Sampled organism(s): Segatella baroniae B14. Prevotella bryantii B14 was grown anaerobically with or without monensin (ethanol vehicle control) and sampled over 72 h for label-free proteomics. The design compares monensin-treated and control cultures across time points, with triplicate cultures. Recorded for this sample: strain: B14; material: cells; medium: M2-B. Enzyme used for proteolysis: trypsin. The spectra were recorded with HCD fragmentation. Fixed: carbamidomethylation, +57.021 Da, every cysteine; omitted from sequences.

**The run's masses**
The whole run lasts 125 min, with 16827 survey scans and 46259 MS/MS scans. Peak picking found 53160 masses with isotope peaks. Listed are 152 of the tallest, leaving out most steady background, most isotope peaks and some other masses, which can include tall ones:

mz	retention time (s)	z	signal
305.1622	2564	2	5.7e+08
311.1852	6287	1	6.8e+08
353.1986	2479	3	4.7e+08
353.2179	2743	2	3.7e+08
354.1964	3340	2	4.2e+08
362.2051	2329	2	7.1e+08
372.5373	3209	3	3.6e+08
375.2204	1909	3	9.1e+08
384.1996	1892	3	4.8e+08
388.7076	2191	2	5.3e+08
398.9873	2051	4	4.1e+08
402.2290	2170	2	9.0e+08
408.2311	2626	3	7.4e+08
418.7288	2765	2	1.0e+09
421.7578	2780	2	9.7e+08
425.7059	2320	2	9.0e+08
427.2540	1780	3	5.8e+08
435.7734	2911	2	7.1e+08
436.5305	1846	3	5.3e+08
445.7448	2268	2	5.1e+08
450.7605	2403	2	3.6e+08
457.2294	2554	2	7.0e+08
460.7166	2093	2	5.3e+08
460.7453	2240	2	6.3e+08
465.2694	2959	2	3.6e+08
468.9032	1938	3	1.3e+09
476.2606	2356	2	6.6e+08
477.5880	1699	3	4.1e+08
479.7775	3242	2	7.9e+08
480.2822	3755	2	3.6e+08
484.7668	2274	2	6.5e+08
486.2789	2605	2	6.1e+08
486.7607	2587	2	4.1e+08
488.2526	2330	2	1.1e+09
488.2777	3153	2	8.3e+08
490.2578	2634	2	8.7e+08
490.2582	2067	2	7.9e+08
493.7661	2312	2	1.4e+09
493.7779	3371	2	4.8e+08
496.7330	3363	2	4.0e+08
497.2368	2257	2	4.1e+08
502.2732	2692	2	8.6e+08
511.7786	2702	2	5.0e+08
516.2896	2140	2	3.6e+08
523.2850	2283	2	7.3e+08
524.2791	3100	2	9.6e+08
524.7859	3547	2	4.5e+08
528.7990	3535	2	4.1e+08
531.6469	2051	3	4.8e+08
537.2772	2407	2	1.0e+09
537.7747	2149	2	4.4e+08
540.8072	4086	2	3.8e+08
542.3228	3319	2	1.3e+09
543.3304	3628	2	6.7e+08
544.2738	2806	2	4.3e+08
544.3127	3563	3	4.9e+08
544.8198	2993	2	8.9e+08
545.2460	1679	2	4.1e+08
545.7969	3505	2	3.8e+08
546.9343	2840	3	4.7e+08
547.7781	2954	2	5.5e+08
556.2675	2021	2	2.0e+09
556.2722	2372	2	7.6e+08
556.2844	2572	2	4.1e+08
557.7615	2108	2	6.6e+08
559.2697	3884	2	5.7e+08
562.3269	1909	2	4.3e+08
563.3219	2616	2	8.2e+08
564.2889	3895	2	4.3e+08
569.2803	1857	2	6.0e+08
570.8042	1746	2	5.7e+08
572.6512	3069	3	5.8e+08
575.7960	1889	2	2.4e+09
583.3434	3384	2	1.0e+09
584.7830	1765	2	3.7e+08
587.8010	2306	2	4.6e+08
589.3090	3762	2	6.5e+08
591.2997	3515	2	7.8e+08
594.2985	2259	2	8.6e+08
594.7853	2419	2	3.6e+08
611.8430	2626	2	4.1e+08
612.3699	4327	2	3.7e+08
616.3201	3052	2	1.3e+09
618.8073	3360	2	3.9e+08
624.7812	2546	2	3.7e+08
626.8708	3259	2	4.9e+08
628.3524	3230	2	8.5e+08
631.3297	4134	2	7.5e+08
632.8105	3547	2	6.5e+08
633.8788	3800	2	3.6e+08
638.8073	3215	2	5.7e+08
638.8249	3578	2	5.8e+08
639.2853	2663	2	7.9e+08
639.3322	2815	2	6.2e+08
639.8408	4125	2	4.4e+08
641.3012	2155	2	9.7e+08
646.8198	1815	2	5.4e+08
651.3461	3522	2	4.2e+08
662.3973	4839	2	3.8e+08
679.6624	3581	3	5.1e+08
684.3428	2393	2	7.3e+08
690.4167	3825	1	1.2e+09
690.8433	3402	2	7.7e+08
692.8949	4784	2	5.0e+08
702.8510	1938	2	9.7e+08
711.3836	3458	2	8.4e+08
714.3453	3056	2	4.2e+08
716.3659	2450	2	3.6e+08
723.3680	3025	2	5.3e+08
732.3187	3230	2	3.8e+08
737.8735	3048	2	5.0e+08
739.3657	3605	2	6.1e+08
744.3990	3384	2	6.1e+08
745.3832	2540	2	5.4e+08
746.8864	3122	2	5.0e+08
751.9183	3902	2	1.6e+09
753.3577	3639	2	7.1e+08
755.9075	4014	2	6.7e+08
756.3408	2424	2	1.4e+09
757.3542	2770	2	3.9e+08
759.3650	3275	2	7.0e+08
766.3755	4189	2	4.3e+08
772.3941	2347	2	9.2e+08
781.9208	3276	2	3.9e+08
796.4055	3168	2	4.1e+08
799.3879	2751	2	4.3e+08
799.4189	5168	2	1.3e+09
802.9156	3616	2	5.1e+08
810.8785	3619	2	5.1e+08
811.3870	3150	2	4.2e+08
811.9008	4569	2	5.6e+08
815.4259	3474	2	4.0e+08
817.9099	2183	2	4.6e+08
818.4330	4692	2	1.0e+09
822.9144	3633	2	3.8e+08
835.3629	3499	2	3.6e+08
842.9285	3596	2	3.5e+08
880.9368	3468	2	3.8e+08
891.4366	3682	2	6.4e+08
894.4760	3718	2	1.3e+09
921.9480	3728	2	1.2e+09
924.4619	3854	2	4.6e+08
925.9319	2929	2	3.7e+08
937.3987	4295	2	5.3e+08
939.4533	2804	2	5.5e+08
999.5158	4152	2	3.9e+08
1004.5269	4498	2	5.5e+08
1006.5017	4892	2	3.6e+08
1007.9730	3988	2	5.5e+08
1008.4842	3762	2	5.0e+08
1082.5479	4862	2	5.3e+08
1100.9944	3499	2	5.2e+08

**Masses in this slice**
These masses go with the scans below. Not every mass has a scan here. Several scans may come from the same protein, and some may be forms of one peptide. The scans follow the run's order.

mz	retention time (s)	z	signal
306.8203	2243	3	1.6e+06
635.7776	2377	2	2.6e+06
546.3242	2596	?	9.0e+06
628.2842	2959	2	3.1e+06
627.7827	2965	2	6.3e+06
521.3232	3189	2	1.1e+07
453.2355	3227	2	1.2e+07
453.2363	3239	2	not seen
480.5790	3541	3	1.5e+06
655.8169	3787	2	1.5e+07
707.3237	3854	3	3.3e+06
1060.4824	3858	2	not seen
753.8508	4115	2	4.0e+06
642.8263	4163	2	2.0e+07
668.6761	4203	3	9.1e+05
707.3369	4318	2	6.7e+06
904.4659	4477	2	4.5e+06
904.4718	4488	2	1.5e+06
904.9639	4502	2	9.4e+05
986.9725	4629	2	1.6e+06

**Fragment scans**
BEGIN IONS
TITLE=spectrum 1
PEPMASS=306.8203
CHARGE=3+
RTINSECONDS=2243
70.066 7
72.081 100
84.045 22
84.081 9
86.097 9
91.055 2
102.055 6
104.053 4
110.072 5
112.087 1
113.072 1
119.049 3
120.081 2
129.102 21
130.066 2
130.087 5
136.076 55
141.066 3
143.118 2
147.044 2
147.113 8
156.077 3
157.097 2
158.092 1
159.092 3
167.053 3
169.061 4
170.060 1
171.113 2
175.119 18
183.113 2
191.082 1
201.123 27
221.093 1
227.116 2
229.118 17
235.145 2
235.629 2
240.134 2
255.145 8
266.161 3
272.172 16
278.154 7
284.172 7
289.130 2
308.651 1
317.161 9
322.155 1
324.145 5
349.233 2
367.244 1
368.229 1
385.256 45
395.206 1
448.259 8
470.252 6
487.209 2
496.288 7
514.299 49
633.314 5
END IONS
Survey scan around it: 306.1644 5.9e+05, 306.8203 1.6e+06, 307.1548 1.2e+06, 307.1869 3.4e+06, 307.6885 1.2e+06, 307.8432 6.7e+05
Ranking:
1) EGVYWHK, secure
Source protein: Glycoside hydrolase, family 28 (PBR_0609, D8DZK3, Segatella baroniae)
Assigned peaks: 147.113: y1 | 284.172: y2 | 470.252: y3 | 235.629: y3^2+ | 633.314: y4 | 317.161: y4^2+ | 395.206: y6^2+ | 129.102: y1-H2O | 130.087: y1-NH3 | 266.161: y2-H2O | 227.116: y3-NH3^2+ | 308.651: y4-NH3^2+ | 169.061: b2-H2O | 102.055: a1 | 487.209: internal-YWH | 72.081: immonium V | 84.045: immonium E-H2O | 84.081: immonium K-NH3 | 110.072: immonium H | 136.076: immonium Y | 159.092: immonium W

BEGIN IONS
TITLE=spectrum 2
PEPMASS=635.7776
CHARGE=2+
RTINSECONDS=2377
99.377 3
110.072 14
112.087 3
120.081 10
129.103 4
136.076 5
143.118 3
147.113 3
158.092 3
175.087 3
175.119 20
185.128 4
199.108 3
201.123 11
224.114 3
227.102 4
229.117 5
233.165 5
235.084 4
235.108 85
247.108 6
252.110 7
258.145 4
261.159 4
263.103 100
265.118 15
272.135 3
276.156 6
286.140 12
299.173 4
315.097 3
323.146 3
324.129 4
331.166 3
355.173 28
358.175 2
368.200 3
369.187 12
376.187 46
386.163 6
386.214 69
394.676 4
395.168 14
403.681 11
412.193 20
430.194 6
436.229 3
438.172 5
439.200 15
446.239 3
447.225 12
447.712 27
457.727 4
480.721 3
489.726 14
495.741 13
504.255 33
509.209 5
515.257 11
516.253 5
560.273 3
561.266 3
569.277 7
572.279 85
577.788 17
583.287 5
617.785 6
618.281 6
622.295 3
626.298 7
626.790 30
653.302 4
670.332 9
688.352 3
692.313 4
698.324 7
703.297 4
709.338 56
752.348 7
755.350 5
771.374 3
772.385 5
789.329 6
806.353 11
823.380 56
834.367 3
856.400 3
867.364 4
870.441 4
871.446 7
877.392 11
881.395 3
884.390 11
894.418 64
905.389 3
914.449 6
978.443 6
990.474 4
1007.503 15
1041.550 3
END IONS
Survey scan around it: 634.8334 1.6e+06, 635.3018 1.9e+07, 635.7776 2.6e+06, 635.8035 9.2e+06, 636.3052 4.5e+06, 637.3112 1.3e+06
Ranking:
1) EYPETM(ox)IDEK, probable
Source protein: Glycoside hydrolase, family 28 (PBR_0609, D8DZK3, Segatella baroniae)
Assigned peaks: 147.113: y1 | 276.156: y2 | 752.348: y6 | 881.395: y7 | 978.443: y8 | 489.726: y8^2+ | 129.103: y1-H2O | 258.145: y2-H2O | 688.352: y6-CH4SO | 914.449: y8-CH4SO | 457.727: y8-CH4SO^2+ | 480.721: y8-H2O^2+ | 703.297: b6-CH4SO | 265.118: a2 | 136.076: immonium Y
Apparently also in the isolation window: DFLANHGEPNR (2+, m/z 635.30): 175.119: y1 | 263.103: b2 | 376.187: b3 | 386.214: y3 | 447.225: b4 | 515.257: y4 | 561.266: b5 | 572.279: y5 | 698.324: b6 | 709.338: y6 | 755.350: b7 | 823.380: y7 | 884.390: b8 | 894.418: y8 | 1007.503: y9

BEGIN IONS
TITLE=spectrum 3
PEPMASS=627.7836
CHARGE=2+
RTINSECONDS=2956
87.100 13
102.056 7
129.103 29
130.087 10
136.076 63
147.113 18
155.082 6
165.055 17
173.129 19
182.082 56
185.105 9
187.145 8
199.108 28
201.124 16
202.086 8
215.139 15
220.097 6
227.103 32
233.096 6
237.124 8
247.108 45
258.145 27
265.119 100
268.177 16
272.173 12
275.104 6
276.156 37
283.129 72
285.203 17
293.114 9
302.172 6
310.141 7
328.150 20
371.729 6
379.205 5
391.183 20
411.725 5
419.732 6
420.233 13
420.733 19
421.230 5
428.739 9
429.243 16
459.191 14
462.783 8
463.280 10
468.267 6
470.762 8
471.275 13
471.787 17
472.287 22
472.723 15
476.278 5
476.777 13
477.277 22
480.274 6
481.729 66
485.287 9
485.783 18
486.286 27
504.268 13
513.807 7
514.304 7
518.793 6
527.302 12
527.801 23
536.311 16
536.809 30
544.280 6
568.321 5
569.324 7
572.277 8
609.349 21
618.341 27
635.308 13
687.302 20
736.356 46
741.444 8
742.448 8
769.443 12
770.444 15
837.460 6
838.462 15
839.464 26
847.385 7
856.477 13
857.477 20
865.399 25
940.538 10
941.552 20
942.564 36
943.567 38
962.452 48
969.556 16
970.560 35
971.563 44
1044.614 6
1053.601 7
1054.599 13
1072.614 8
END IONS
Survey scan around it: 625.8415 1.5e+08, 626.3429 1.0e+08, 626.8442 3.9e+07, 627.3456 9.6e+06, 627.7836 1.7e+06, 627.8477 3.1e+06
Relative to scan 2, this peptide measures about 15.99 Da lighter. The peaks in common include that scan's y1 and y2. Shifted by that mass, divided by the ion's charge: that scan's y6 to 736.356, y7 to 865.399, y8 to 962.452, y8^2+ to 481.729.
Ranking:
1) EYPETMIDEK, secure
Source protein: Glycoside hydrolase, family 28 (PBR_0609, D8DZK3, Segatella baroniae)
Assigned peaks: 147.113: y1 | 276.156: y2 | 391.183: y3 | 504.268: y4 | 635.308: y5 | 736.356: y6 | 865.399: y7 | 962.452: y8 | 481.729: y8^2+ | 293.114: b2 | 129.103: y1-H2O | 130.087: y1-NH3 | 258.145: y2-H2O | 847.385: y7-H2O | 472.723: y8-H2O^2+ | 275.104: b2-H2O | 102.056: a1 | 265.119: a2 | 310.141: internal-PET-H2O | 328.150: internal-PET | 459.191: internal-PETM | 572.277: internal-PETMI | 687.302: internal-PETMID | 136.076: immonium Y

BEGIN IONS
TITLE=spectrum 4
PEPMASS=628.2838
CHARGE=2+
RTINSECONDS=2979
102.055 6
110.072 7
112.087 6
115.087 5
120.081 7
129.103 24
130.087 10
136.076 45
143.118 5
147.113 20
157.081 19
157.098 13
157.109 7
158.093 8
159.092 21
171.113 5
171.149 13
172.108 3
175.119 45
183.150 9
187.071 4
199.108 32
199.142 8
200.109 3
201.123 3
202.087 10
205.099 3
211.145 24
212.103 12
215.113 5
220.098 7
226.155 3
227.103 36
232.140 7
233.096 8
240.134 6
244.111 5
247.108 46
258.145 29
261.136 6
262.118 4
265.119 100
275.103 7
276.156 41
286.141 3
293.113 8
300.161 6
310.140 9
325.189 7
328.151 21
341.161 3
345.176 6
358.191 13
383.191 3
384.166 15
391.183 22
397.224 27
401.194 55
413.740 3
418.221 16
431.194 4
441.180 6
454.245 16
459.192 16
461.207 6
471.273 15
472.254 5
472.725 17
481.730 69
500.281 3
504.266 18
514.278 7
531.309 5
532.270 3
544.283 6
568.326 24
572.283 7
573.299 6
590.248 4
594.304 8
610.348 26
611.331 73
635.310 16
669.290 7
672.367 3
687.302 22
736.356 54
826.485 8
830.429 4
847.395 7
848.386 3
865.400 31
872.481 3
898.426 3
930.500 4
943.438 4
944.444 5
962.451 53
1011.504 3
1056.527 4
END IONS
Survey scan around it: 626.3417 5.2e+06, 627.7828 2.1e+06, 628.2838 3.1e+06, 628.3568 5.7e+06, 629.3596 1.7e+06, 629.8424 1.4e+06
Ranking:
1) EYPETMIDEK at M+1, secure
Source protein: Glycoside hydrolase, family 28 (PBR_0609, D8DZK3, Segatella baroniae)
Assigned peaks: 147.113: y1 | 276.156: y2 | 391.183: y3 | 504.266: y4 | 635.310: y5 | 736.356: y6 | 865.400: y7 | 962.451: y8 | 481.730: y8^2+ | 293.113: b2 | 129.103: y1-H2O | 130.087: y1-NH3 | 258.145: y2-H2O | 847.395: y7-H2O | 944.444: y8-H2O | 472.725: y8-H2O^2+ | 275.103: b2-H2O | 102.055: a1 | 265.119: a2 | 310.140: internal-PET-H2O | 328.151: internal-PET | 459.192: internal-PETM | 461.207: internal-TMID | 687.302: internal-PETMID | 136.076: immonium Y

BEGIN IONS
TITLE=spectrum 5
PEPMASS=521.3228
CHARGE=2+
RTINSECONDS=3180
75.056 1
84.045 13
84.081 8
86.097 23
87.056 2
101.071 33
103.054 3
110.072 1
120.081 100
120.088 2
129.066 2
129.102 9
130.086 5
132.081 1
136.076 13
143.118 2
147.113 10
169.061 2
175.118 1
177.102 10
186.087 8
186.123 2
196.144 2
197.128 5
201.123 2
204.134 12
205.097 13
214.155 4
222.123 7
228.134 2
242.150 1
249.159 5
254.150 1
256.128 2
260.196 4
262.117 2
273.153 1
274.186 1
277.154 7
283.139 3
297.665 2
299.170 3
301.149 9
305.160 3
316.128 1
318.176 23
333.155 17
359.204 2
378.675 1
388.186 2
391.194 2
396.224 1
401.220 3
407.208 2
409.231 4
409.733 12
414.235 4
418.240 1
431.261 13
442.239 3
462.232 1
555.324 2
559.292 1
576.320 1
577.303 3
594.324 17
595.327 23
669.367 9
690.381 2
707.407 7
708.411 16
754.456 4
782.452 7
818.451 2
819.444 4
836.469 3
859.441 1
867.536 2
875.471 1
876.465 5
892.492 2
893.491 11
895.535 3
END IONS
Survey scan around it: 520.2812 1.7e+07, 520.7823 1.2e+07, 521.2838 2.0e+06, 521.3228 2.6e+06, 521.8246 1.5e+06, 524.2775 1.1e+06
Ranking:
1) RGEVINLLK, favoured
Source protein: Glycoside hydrolase, family 28 (PBR_0609, D8DZK3, Segatella baroniae), if the peptide is right
Assigned peaks: 147.113: y1 | 260.196: y2 | 442.239: b4 | 555.324: b5 | 669.367: b6 | 782.452: b7 | 895.535: b8 | 129.102: y1-H2O | 130.086: y1-NH3 | 867.536: y8-H2O | 754.456: a7 | 84.045: immonium E-H2O | 84.081: immonium K-NH3 | 86.097: immonium L/I | 87.056: immonium N
Apparently also in the isolation window: FGQIYLNGK (2+, m/z 520.28): 204.134: y2 | 205.097: b2 | 318.176: y3 | 333.155: b3 | 431.261: y4 | 594.324: y5 | 707.407: y6 | 892.492: y8

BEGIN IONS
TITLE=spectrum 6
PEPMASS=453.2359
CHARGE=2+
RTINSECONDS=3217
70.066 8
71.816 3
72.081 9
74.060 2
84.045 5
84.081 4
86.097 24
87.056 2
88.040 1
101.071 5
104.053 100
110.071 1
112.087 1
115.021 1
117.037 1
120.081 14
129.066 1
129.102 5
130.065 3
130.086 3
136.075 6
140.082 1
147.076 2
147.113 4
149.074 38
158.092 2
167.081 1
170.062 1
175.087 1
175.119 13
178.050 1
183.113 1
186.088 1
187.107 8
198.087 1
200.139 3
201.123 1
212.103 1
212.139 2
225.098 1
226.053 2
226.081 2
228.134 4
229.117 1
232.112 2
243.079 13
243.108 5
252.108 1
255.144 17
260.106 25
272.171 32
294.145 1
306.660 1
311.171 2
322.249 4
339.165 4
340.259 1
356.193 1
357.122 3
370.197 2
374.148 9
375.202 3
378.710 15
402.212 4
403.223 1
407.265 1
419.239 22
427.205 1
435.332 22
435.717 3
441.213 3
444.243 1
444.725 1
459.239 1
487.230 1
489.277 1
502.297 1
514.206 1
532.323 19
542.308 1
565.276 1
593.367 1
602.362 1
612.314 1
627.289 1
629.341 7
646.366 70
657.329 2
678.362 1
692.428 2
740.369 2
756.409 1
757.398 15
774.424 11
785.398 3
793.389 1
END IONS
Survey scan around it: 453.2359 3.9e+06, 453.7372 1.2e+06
Ranking:
1) MQNLFPR, secure
Source protein: Glycoside hydrolase, family 28 (PBR_0609, D8DZK3, Segatella baroniae)
Assigned peaks: 175.119: y1 | 272.171: y2 | 419.239: y3 | 532.323: y4 | 646.366: y5 | 774.424: y6 | 260.106: b2 | 374.148: b3 | 487.230: b4 | 158.092: y1-NH3 | 255.144: y2-NH3 | 402.212: y3-NH3 | 629.341: y5-NH3 | 757.398: y6-NH3 | 243.079: b2-NH3 | 357.122: b3-NH3 | 232.112: a2 | 459.239: a4 | 444.725: p-NH3^2+ | 200.139: internal-NL-CO | 228.134: internal-NL | 243.108: internal-QN | 356.193: internal-QNL | 375.202: internal-NLF | 70.066: immonium P | 84.045: immonium Q-NH3 | 86.097: immonium L/I | 87.056: immonium N | 101.071: immonium Q | 104.053: immonium M | 112.087: immonium R-NH3 | 120.081: immonium F

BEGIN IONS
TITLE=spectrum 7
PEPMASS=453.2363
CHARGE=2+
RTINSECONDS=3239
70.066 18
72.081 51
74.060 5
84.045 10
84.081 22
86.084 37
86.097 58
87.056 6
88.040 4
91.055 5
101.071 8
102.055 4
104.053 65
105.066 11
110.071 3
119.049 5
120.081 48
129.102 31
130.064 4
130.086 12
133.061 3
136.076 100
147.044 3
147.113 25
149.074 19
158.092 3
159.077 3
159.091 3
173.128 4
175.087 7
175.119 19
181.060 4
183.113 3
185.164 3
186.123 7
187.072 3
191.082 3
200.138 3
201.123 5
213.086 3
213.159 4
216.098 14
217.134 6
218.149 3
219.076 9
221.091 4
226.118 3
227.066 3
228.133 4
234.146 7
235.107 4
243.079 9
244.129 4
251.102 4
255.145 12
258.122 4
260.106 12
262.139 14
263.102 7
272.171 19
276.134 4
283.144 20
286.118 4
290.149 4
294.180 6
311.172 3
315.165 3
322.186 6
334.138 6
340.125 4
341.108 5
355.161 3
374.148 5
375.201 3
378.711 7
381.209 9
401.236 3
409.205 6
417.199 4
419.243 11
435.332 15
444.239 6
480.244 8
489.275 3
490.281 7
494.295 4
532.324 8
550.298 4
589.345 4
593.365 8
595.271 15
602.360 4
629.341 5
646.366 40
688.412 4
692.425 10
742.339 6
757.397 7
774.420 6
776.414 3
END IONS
The same precursor as scan 6 and at about the same time. Recurring here: that scan's b2, b3, y1, y2, y3, y4, y5 and y6.
Ranking:
1) MQNLFPR, secure
Source protein: Glycoside hydrolase, family 28 (PBR_0609, D8DZK3, Segatella baroniae)
Assigned peaks: 175.119: y1 | 272.171: y2 | 419.243: y3 | 532.324: y4 | 646.366: y5 | 774.420: y6 | 260.106: b2 | 374.148: b3 | 158.092: y1-NH3 | 255.145: y2-NH3 | 629.341: y5-NH3 | 757.397: y6-NH3 | 243.079: b2-NH3 | 375.201: internal-NLF | 70.066: immonium P | 84.045: immonium Q-NH3 | 86.097: immonium L/I | 87.056: immonium N | 101.071: immonium Q | 104.053: immonium M | 120.081: immonium F

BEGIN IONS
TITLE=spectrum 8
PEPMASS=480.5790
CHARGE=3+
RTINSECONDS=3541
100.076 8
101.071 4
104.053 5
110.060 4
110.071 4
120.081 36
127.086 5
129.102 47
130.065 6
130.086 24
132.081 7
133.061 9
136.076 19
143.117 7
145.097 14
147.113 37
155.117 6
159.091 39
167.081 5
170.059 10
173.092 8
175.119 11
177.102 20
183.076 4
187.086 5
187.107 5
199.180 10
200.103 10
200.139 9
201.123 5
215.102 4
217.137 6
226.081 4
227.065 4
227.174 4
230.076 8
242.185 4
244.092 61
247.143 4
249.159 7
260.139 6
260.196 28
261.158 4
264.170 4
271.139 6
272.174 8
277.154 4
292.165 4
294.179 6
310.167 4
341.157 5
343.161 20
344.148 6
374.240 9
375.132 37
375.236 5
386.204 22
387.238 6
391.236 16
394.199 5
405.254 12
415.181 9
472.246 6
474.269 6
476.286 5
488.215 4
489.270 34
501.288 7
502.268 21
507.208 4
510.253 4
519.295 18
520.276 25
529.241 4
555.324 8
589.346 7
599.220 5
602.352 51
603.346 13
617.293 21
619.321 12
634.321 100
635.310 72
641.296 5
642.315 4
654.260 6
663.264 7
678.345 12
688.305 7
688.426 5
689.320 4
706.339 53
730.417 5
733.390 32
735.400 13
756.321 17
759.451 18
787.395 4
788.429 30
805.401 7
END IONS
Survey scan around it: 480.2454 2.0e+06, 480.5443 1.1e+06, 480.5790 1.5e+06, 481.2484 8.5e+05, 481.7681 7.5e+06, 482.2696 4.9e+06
Ranking:
1) KYLDDAVDQMIK at M+1, secure
Source protein: Glycoside hydrolase, family 28 (PBR_0609, D8DZK3, Segatella baroniae)
Assigned peaks: 147.113: y1 | 260.196: y2 | 391.236: y3 | 519.295: y4 | 634.321: y5 | 733.390: y6 | 292.165: b2 | 520.276: b4 | 706.339: b6 | 805.401: b7 | 129.102: y1-H2O | 130.086: y1-NH3 | 242.185: y2-H2O | 501.288: y4-H2O | 387.238: b3-H2O | 502.268: b4-H2O | 617.293: b5-H2O | 787.395: b7-H2O | 394.199: b7-H2O^2+ | 264.170: a2 | 678.345: a6 | 343.161: internal-VDQ | 375.132: internal-DQM | 415.181: internal-LDDA | 488.215: internal-DQMI | 507.208: internal-YLDD | 101.071: immonium Q | 104.053: immonium M | 136.076: immonium Y

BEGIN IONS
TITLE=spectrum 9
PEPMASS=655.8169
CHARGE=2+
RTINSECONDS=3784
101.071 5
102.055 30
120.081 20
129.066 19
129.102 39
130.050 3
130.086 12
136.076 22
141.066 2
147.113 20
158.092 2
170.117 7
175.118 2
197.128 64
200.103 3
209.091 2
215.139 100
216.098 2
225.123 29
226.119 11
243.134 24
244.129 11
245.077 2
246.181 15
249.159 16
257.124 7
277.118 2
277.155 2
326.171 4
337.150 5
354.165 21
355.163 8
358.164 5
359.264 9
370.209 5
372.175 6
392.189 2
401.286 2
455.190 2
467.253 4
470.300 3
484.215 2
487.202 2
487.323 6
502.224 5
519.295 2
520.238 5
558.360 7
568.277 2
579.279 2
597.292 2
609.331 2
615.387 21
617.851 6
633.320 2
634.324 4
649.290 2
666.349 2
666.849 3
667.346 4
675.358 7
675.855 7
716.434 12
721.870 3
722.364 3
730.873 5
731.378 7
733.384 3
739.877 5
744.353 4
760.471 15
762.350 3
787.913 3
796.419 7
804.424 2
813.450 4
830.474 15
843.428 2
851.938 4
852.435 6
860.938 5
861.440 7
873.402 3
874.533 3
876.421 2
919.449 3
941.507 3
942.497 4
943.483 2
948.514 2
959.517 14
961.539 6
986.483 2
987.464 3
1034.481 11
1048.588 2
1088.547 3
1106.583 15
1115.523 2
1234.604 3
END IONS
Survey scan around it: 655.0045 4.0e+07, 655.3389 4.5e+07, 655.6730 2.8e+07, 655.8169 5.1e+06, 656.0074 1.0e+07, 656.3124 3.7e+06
Ranking:
1) YLDDAVDQMIK, probable
Source protein: Glycoside hydrolase, family 28 (PBR_0609, D8DZK3, Segatella baroniae)
Assigned peaks: 147.113: y1 | 519.295: y4 | 634.324: y5 | 733.384: y6 | 804.424: y7 | 919.449: y8 | 1034.481: y9 | 277.155: b2 | 392.189: b3 | 129.102: y1-H2O | 130.086: y1-NH3 | 249.159: a2 | 101.071: immonium Q | 136.076: immonium Y
Apparently also in the isolation window: EIELEDKFENTGAQLVK (3+, m/z 655.00): 243.134: b2 | 246.181: y2 | 359.264: y3 | 372.175: b3 | 487.323: y4 | 558.360: y5 | 716.434: y7 | 830.474: y8 | 959.517: y9 | 1106.583: y10

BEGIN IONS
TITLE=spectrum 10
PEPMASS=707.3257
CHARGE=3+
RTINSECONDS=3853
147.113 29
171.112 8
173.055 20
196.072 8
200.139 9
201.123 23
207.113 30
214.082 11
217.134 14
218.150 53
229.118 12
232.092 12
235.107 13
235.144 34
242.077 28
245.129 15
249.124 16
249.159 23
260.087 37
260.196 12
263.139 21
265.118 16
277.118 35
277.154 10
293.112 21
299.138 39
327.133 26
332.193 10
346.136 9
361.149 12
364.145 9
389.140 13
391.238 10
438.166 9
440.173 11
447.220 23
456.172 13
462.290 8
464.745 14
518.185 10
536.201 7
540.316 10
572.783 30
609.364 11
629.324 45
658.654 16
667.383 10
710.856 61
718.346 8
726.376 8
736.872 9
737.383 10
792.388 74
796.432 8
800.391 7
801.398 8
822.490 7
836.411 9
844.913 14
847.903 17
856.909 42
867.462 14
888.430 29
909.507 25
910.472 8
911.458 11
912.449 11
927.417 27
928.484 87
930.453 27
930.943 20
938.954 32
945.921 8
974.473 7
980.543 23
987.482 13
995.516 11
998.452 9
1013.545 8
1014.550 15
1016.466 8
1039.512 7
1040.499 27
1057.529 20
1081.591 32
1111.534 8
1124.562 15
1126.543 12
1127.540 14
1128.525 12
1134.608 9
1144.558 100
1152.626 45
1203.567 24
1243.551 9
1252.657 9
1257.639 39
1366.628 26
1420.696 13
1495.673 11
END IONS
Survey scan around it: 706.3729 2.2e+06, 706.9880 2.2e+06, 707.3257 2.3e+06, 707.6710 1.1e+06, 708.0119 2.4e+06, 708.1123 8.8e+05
Ranking:
1) DGSFEYYISEPIRDNDAK at M+1, secure
Source protein: Glycoside hydrolase, family 28 (PBR_0609, D8DZK3, Segatella baroniae)
Assigned peaks: 147.113: y1 | 218.150: y2 | 447.220: y4 | 718.346: y6 | 928.484: y8 | 464.745: y8^2+ | 1057.529: y9 | 1144.558: y10 | 572.783: y10^2+ | 1257.639: y11 | 629.324: y11^2+ | 1420.696: y12 | 710.856: y12^2+ | 792.388: y13^2+ | 856.909: y14^2+ | 173.055: b2 | 260.087: b3 | 536.201: b5 | 200.139: y2-H2O | 201.123: y2-NH3 | 910.472: y8-H2O | 911.458: y8-NH3 | 1039.512: y9-H2O | 1040.499: y9-NH3 | 1126.543: y10-H2O | 1127.540: y10-NH3 | 847.903: y14-H2O^2+ | 242.077: b3-H2O | 518.185: b5-H2O | 232.092: a3 | 207.113: internal-SF-CO | 235.107: internal-SF | 249.124: internal-FE-CO | 249.159: internal-YI-CO | 265.118: internal-EY-CO | 277.118: internal-FE | 277.154: internal-YI | 293.112: internal-EY | 299.138: internal-YY-CO | 327.133: internal-YY

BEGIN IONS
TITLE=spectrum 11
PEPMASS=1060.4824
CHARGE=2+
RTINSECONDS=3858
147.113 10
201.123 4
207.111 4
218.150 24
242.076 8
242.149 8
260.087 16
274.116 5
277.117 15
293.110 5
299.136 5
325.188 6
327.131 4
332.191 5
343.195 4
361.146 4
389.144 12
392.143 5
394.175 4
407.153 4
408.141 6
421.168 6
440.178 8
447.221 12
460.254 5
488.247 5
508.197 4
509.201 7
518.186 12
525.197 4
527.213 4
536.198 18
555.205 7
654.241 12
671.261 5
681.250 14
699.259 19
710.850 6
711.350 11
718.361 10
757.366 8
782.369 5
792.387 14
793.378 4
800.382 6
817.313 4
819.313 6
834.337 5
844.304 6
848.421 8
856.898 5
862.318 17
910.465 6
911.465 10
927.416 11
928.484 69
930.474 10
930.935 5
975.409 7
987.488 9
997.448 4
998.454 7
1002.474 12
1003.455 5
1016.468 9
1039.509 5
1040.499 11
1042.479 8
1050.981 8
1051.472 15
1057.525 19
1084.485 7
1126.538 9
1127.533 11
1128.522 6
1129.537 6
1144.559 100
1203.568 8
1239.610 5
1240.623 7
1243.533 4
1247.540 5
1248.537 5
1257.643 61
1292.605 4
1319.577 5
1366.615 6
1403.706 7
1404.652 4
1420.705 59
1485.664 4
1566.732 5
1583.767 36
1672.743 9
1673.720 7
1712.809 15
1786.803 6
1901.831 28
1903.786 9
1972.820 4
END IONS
Ranking:
1) DGSFEYYISEPIRDNDAK at M+1, secure
Source protein: Glycoside hydrolase, family 28 (PBR_0609, D8DZK3, Segatella baroniae)
Assigned peaks: 147.113: y1 | 218.150: y2 | 447.221: y4 | 928.484: y8 | 1057.525: y9 | 1144.559: y10 | 1257.643: y11 | 1420.705: y12 | 710.850: y12^2+ | 1583.767: y13 | 792.387: y13^2+ | 1712.809: y14 | 1002.474: y17^2+ | 260.087: b3 | 407.153: b4 | 536.198: b5 | 699.259: b6 | 862.318: b7 | 975.409: b8 | 1672.743: b14 | 1786.803: b15 | 1901.831: b16 | 201.123: y2-NH3 | 910.465: y8-H2O | 911.465: y8-NH3 | 1039.509: y9-H2O | 1040.499: y9-NH3 | 1126.538: y10-H2O | 1127.533: y10-NH3 | 1240.623: y11-NH3 | 1566.732: y13-NH3 | 242.076: b3-H2O | 389.144: b4-H2O | 518.186: b5-H2O | 681.250: b6-H2O | 1050.981: p-H2O^2+ | 1051.472: p-NH3^2+ | 277.117: internal-FE | 293.110: internal-EY | 299.136: internal-YY-CO | 327.131: internal-YY | 421.168: internal-GSFE | 440.178: internal-FEY | 527.213: internal-SFEY | 711.350: y12^2+ isotope

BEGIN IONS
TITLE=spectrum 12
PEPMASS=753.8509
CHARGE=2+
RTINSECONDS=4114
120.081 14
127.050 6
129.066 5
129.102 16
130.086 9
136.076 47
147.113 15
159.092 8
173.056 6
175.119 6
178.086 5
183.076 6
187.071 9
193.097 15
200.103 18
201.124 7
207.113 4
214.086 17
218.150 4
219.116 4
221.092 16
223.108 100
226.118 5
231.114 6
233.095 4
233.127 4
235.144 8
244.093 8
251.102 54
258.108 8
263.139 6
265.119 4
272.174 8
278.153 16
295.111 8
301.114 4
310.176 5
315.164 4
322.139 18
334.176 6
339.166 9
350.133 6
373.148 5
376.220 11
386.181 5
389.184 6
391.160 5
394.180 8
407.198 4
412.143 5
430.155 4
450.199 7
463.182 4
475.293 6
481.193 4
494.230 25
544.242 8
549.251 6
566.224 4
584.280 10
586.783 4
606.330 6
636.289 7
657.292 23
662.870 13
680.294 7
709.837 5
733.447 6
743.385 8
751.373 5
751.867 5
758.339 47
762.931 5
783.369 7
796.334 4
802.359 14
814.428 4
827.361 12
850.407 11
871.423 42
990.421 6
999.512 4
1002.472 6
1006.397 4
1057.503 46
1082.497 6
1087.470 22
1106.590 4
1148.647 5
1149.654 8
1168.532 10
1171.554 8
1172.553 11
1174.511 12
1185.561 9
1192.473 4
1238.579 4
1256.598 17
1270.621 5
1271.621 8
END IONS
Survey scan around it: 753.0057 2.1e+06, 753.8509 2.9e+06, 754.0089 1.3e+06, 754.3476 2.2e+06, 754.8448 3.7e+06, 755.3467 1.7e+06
Ranking:
1) SYAQWLTYSEMK, secure
Source protein: Glycoside hydrolase, family 28 (PBR_0609, D8DZK3, Segatella baroniae)
Assigned peaks: 147.113: y1 | 278.153: y2 | 407.198: y3 | 494.230: y4 | 657.292: y5 | 758.339: y6 | 871.423: y7 | 1057.503: y8 | 1185.561: y9 | 1256.598: y10 | 251.102: b2 | 322.139: b3 | 450.199: b4 | 850.407: b7 | 129.102: y1-H2O | 130.086: y1-NH3 | 389.184: y3-H2O | 1168.532: y9-NH3 | 584.280: y9-H2O^2+ | 1238.579: y10-H2O | 233.095: b2-H2O | 1082.497: b9-H2O | 223.108: a2 | 200.103: internal-AQ | 265.119: internal-TY | 386.181: internal-AQW | 481.193: internal-TYSE | 136.076: immonium Y | 159.092: immonium W
Apparently also in the isolation window: GDAGEYVFM(ox)VGDNAAHMVGTAK (3+, m/z 752.67): 173.056: b2 | 218.150: y2 | 244.093: b3 | 301.114: b4 | 376.220: y4 | 430.155: b5 | 606.330: y6 | 743.385: y7 | 814.428: y8 | 1171.554: y12 | 1270.621: y13

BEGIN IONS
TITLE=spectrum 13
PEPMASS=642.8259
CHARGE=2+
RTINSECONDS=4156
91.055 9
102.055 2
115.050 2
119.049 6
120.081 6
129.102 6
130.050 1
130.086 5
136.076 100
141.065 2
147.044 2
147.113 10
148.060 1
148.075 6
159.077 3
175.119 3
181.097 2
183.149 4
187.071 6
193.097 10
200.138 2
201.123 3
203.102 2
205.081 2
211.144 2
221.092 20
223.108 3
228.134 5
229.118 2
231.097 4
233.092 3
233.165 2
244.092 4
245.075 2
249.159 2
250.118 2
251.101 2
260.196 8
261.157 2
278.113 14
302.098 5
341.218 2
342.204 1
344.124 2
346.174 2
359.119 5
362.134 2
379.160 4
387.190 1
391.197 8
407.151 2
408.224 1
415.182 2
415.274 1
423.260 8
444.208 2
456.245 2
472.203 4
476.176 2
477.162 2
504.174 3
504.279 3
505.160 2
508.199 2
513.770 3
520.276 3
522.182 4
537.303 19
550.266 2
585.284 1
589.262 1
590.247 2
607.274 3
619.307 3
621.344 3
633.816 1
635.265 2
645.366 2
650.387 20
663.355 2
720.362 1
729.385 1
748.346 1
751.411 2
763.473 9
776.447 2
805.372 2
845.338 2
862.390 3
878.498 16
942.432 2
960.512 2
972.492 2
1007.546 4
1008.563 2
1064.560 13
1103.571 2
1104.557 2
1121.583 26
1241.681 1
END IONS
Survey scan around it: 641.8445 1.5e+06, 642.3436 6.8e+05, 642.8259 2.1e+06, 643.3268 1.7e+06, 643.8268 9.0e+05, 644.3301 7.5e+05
Ranking:
1) YGGEDIINYLK, secure
Source protein: Glycoside hydrolase, family 28 (PBR_0609, D8DZK3, Segatella baroniae)
Assigned peaks: 147.113: y1 | 260.196: y2 | 423.260: y3 | 537.303: y4 | 650.387: y5 | 763.473: y6 | 878.498: y7 | 1007.546: y8 | 1064.560: y9 | 1121.583: y10 | 221.092: b2 | 278.113: b3 | 407.151: b4 | 522.182: b5 | 635.265: b6 | 748.346: b7 | 862.390: b8 | 129.102: y1-H2O | 130.086: y1-NH3 | 520.276: y4-NH3 | 1103.571: y10-H2O | 1104.557: y10-NH3 | 504.174: b5-H2O | 193.097: a2 | 250.118: a3 | 379.160: a4 | 607.274: a6 | 633.816: p-H2O^2+ | 115.050: internal-GG | 159.077: internal-GE-CO | 187.071: internal-GE | 200.138: internal-IN-CO | 201.123: internal-DI-CO | 228.134: internal-IN | 229.118: internal-DI | 244.092: internal-GGE | 245.075: internal-ED | 302.098: internal-GED | 341.218: internal-IIN | 342.204: internal-DII | 359.119: internal-GGED | 391.197: internal-INY | 415.182: internal-GEDI | 456.245: internal-DIIN | 504.279: internal-IINY | 102.055: immonium E | 136.076: immonium Y

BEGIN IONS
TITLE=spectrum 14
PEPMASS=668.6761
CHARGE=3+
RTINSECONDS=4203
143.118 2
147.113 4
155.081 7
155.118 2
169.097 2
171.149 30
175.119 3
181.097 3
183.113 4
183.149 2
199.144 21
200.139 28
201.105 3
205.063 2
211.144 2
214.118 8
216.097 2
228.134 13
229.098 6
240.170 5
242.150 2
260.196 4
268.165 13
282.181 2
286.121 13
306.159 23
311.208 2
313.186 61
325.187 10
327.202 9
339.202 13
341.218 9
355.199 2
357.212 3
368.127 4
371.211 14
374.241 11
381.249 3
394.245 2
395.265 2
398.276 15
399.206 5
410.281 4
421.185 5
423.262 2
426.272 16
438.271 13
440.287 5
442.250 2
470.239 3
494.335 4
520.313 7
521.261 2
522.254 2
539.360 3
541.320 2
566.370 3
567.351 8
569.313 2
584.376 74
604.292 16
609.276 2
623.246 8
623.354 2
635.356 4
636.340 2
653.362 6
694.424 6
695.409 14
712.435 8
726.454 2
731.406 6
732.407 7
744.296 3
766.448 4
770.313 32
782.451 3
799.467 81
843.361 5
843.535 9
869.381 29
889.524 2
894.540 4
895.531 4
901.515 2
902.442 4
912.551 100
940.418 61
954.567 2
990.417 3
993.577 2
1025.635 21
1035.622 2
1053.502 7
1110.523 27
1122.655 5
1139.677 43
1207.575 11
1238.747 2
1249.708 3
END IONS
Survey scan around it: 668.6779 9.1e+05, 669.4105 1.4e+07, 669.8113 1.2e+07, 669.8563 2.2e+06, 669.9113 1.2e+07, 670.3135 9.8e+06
Ranking: unassigned
Part of the spectrum fits: VVNILSQPLNLK (2+, m/z 669.41): 147.113: y1 | 199.144: b2 | 260.196: y2 | 313.186: b3 | 374.241: y3 | 426.272: b4 | 584.376: y5 | 712.435: y6 | 799.467: y7 | 912.551: y8 | 1025.635: y9 | 1139.677: y10 | 1238.747: y11

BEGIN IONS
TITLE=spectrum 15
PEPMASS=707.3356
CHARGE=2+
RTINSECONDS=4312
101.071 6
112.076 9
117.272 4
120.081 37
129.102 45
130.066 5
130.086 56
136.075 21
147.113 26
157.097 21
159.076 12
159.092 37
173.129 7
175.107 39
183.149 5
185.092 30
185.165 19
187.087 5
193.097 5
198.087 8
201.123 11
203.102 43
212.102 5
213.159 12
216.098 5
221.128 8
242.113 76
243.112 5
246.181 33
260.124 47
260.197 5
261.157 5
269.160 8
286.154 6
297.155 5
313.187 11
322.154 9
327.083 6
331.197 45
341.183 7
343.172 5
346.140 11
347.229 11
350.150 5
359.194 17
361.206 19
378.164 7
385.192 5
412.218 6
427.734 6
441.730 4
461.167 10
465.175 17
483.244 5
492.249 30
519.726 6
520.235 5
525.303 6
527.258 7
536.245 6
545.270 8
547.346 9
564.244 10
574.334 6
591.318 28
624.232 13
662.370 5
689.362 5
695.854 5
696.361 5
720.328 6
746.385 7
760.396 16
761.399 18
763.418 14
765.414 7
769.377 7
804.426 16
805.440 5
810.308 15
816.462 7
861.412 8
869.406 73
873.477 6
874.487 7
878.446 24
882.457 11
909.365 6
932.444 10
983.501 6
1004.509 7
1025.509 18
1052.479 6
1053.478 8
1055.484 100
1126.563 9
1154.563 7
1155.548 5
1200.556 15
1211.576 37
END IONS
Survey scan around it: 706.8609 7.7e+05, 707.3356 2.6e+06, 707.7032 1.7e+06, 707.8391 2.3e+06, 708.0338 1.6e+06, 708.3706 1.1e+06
Ranking:
1) TTGVWYDVMDVK, secure
Source protein: Glycoside hydrolase, family 28 (PBR_0609, D8DZK3, Segatella baroniae)
Assigned peaks: 147.113: y1 | 246.181: y2 | 361.206: y3 | 492.249: y4 | 591.318: y5 | 869.406: y7 | 1055.484: y8 | 1154.563: y9 | 1211.576: y10 | 203.102: b2 | 260.124: b3 | 359.194: b4 | 545.270: b5 | 1053.478: b9 | 129.102: y1-H2O | 130.086: y1-NH3 | 519.726: y8-NH3^2+ | 185.092: b2-H2O | 242.113: b3-H2O | 341.183: b4-H2O | 527.258: b5-H2O | 175.107: a2 | 331.197: a4 | 157.097: internal-GV | 159.076: internal-TG | 286.154: internal-VW | 322.154: internal-WY-CO | 346.140: internal-DVM | 350.150: internal-WY | 378.164: internal-YDV | 461.167: internal-DVMD | 465.175: internal-WYD | 564.244: internal-VWYD | 136.075: immonium Y | 159.092: immonium W
Apparently also in the isolation window: IPADKIEDLTFDTDSISIK (3+, m/z 707.70): 260.197: y2 | 347.229: y3 | 525.303: b5 | 547.346: y5 | 662.370: y6 | 763.418: y7 | 878.446: y8 | 882.457: b8 | 1025.509: y9 | 1126.563: y10

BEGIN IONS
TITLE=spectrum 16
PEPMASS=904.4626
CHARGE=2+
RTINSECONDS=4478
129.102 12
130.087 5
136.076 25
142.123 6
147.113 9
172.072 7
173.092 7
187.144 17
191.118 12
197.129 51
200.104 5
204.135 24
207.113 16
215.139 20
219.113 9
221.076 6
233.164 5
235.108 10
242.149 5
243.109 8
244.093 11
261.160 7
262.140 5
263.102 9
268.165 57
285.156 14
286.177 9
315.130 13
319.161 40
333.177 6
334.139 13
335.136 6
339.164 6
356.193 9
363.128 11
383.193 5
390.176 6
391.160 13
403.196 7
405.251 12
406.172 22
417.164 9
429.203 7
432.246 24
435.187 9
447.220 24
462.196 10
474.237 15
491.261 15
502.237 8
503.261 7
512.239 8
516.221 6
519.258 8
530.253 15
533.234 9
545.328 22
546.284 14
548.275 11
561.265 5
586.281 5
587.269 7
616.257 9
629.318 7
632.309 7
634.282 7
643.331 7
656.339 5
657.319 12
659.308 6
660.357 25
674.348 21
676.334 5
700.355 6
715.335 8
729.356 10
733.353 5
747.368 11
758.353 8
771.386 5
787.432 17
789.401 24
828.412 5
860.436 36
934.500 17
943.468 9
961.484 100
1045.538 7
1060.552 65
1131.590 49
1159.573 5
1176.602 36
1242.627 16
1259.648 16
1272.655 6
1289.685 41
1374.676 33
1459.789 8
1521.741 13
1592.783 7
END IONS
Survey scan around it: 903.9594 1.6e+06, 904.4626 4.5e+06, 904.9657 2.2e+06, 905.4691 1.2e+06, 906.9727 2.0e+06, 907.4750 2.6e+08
Ranking:
1) AYNGIINQFIQVNADK, probable
Source protein: Glycoside hydrolase, family 28 (PBR_0609, D8DZK3, Segatella baroniae)
Assigned peaks: 147.113: y1 | 262.140: y2 | 333.177: y3 | 447.220: y4 | 546.284: y5 | 674.348: y6 | 787.432: y7 | 934.500: y8 | 1176.602: y10 | 1289.685: y11 | 1459.789: y13 | 235.108: b2 | 406.172: b4 | 519.258: b5 | 129.102: y1-H2O | 130.087: y1-NH3 | 656.339: y6-H2O | 657.319: y6-NH3 | 1045.538: y9-NH3 | 1159.573: y10-NH3 | 1272.655: y11-NH3 | 860.436: y15-NH3^2+ | 729.356: b7-NH3 | 207.113: a2 | 491.261: a5 | 285.156: internal-NGI | 335.136: internal-YNG | 356.193: internal-INQ | 390.176: internal-NQF | 503.261: internal-INQF | 136.076: immonium Y
Apparently also in the isolation window: LTAFDQAVTAEDLIDGK (2+, m/z 903.96): 204.135: y2 | 215.139: b2 | 286.177: b3 | 319.161: y3 | 432.246: y4 | 545.328: y5 | 548.275: b5 | 660.357: y6 | 676.334: b6 | 747.368: b7 | 789.401: y7 | 961.484: y9 | 1060.552: y10 | 1131.590: y11 | 1259.648: y12 | 1374.676: y13 | 1521.741: y14 | 1592.783: y15

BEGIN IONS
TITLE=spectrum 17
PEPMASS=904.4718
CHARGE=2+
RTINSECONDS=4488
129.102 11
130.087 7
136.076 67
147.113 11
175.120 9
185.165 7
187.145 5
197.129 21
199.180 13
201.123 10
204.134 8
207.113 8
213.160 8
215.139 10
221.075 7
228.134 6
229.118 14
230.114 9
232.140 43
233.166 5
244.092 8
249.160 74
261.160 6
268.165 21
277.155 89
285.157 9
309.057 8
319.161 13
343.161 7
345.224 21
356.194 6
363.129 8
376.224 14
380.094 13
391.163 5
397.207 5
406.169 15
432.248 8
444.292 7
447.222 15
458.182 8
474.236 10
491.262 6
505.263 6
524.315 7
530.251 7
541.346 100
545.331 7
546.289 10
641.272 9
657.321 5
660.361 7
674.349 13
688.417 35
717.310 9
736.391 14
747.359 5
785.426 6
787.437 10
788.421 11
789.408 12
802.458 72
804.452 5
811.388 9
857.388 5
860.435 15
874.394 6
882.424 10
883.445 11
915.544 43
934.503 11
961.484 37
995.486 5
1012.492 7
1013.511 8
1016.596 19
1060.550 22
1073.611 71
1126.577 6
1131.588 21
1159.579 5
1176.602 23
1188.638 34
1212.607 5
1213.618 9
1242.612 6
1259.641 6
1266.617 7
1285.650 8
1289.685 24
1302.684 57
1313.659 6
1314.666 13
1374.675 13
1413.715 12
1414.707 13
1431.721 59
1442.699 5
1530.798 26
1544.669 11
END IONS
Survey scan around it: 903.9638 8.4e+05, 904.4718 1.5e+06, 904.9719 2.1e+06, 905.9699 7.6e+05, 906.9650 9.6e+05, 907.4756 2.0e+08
Ranking:
1) YLVENDGTINFPVIGR at M+1, probable
Assigned peaks: 175.120: y1 | 232.140: y2 | 345.224: y3 | 444.292: y4 | 541.346: y5 | 688.417: y6 | 802.458: y7 | 915.544: y8 | 1016.596: y9 | 1073.611: y10 | 1188.638: y11 | 1302.684: y12 | 1431.721: y13 | 1530.798: y14 | 277.155: b2 | 376.224: b3 | 505.263: b4 | 1266.617: b11 | 524.315: y5-NH3 | 785.426: y7-NH3 | 1285.650: y12-NH3 | 1413.715: y13-H2O | 1414.707: y13-NH3 | 717.310: b6-NH3 | 874.394: b8-H2O | 249.160: a2 | 185.165: internal-LV-CO | 187.145: internal-TI-CO | 197.129: internal-PV | 201.123: internal-VE-CO | 213.160: internal-LV | 215.139: internal-TI | 228.134: internal-IN | 229.118: internal-VE | 244.092: internal-EN | 343.161: internal-VEN | 136.076: immonium Y

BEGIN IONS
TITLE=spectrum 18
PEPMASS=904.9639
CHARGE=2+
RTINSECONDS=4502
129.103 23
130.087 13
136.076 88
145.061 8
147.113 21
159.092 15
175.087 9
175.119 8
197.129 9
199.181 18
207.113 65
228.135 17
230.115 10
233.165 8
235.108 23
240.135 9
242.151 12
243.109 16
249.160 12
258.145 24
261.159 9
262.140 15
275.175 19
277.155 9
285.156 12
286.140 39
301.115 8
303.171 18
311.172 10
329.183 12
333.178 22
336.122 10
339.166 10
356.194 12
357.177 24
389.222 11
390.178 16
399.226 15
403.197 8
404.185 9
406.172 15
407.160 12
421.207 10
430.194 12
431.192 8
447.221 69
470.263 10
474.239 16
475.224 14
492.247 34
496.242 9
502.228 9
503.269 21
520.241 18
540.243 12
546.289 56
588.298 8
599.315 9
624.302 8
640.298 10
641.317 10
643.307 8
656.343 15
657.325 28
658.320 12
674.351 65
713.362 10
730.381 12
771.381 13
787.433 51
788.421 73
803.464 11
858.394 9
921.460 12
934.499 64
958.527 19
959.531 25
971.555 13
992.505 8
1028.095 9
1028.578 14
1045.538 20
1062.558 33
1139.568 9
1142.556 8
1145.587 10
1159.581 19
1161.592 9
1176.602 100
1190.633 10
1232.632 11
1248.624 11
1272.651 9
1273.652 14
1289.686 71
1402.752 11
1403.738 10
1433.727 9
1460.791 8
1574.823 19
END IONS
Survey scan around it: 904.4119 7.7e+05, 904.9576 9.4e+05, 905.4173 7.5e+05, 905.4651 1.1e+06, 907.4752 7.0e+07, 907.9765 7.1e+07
Compared with scan 16, this peptide measures about 1.00 Da heavier. The peaks in common include that scan's y3, y4, y5, y6, y7, y8, y10 and y11.
Ranking:
1) AYN(deam)GIINQFIQVNADK, probable
Source protein: Glycoside hydrolase, family 28 (PBR_0609, D8DZK3, Segatella baroniae)
Assigned peaks: 147.113: y1 | 262.140: y2 | 333.178: y3 | 447.221: y4 | 546.289: y5 | 674.351: y6 | 787.433: y7 | 934.499: y8 | 1062.558: y9 | 1176.602: y10 | 1289.686: y11 | 1574.823: y14 | 235.108: b2 | 407.160: b4 | 520.241: b5 | 129.103: y1-H2O | 130.087: y1-NH3 | 430.194: y4-NH3 | 656.343: y6-H2O | 657.325: y6-NH3 | 1045.538: y9-NH3 | 1159.581: y10-NH3 | 1272.651: y11-NH3 | 502.228: b5-H2O | 858.394: b8-NH3 | 207.113: a2 | 492.247: a5 | 228.135: internal-IN | 233.165: internal-FI-CO | 242.151: internal-IQ | 243.109: internal-NQ | 261.159: internal-FI | 285.156: internal-VNA | 286.140: internal-N(deam)GI | 301.115: internal-NAD | 336.122: internal-YN(deam)G | 356.194: internal-INQ | 389.222: internal-QFI | 390.178: internal-NQF | 399.226: internal-N(deam)GII | 136.076: immonium Y

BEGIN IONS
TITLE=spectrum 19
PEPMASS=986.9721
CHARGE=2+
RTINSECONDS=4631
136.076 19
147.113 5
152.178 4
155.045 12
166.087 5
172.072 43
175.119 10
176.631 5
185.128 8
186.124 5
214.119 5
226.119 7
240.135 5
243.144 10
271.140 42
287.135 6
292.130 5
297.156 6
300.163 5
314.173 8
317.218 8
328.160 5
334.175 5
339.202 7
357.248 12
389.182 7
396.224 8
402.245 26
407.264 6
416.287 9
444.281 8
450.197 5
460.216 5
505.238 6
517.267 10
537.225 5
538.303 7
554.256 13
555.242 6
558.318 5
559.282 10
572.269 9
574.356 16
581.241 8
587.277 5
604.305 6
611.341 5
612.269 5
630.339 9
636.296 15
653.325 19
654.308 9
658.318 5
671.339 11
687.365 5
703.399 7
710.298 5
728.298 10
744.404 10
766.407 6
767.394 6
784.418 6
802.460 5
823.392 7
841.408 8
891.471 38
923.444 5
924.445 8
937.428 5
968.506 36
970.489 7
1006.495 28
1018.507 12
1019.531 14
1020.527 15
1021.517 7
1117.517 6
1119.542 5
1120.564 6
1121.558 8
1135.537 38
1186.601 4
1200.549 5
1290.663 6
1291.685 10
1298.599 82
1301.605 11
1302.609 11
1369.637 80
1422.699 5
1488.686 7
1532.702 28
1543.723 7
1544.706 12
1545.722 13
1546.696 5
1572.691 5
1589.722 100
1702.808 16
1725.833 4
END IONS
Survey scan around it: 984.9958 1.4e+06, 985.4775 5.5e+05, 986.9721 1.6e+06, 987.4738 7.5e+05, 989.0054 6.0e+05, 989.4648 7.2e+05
Ranking:
1) GNVIGYAYEDFNLDNIR, secure
Source protein: Glycoside hydrolase, family 28 (PBR_0609, D8DZK3, Segatella baroniae)
Assigned peaks: 175.119: y1 | 402.245: y3 | 517.267: y4 | 744.404: y6 | 891.471: y7 | 1006.495: y8 | 1135.537: y9 | 1298.599: y10 | 1369.637: y11 | 1532.702: y12 | 1589.722: y13 | 1702.808: y14 | 172.072: b2 | 271.140: b3 | 604.305: b6 | 1117.517: y9-H2O | 1572.691: y13-NH3 | 155.045: b2-NH3 | 587.277: b6-NH3 | 658.318: b7-NH3 | 243.144: a3 | 186.124: internal-NV-CO | 214.119: internal-NV | 292.130: internal-GYA | 334.175: internal-IGY | 136.076: immonium Y

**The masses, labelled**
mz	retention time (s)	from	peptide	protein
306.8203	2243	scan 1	EGVYWHK	Glycoside hydrolase, family 28 (D8DZK3)
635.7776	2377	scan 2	EYPETM(ox)IDEK	Glycoside hydrolase, family 28 (D8DZK3)
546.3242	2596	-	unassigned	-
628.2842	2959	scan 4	EYPETMIDEK at M+1	Glycoside hydrolase, family 28 (D8DZK3)
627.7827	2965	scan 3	EYPETMIDEK	Glycoside hydrolase, family 28 (D8DZK3)
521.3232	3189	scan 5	RGEVINLLK (uncertain)	Glycoside hydrolase, family 28 (D8DZK3), if the peptide is right
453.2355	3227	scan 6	MQNLFPR	Glycoside hydrolase, family 28 (D8DZK3)
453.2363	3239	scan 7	MQNLFPR	Glycoside hydrolase, family 28 (D8DZK3)
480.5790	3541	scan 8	KYLDDAVDQMIK at M+1	Glycoside hydrolase, family 28 (D8DZK3)
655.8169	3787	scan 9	YLDDAVDQMIK	Glycoside hydrolase, family 28 (D8DZK3)
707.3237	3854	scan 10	DGSFEYYISEPIRDNDAK at M+1	Glycoside hydrolase, family 28 (D8DZK3)
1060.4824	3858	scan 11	DGSFEYYISEPIRDNDAK at M+1	Glycoside hydrolase, family 28 (D8DZK3)
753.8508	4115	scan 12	SYAQWLTYSEMK	Glycoside hydrolase, family 28 (D8DZK3)
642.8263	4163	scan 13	YGGEDIINYLK	Glycoside hydrolase, family 28 (D8DZK3)
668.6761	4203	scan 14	unassigned	-
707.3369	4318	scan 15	TTGVWYDVMDVK	Glycoside hydrolase, family 28 (D8DZK3)
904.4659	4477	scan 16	AYNGIINQFIQVNADK	Glycoside hydrolase, family 28 (D8DZK3)
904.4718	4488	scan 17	YLVENDGTINFPVIGR at M+1	-
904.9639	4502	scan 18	AYN(deam)GIINQFIQVNADK	Glycoside hydrolase, family 28 (D8DZK3)
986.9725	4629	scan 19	GNVIGYAYEDFNLDNIR	Glycoside hydrolase, family 28 (D8DZK3)

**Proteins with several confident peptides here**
- Scans 1, 2, 3, 4, 6, 7, 8, 9, 10, 11, 12, 13, 15, 16, 18 and 19: 11 peptides of Glycoside hydrolase, family 28 (PBR_0609, D8DZK3, Segatella baroniae). These scans cover residues 475-486, 520-557, 565-571, 593-599, 633-644, 727-738, 776-791 and 820-837 of its 856 residues. Scan 5 may belong here too.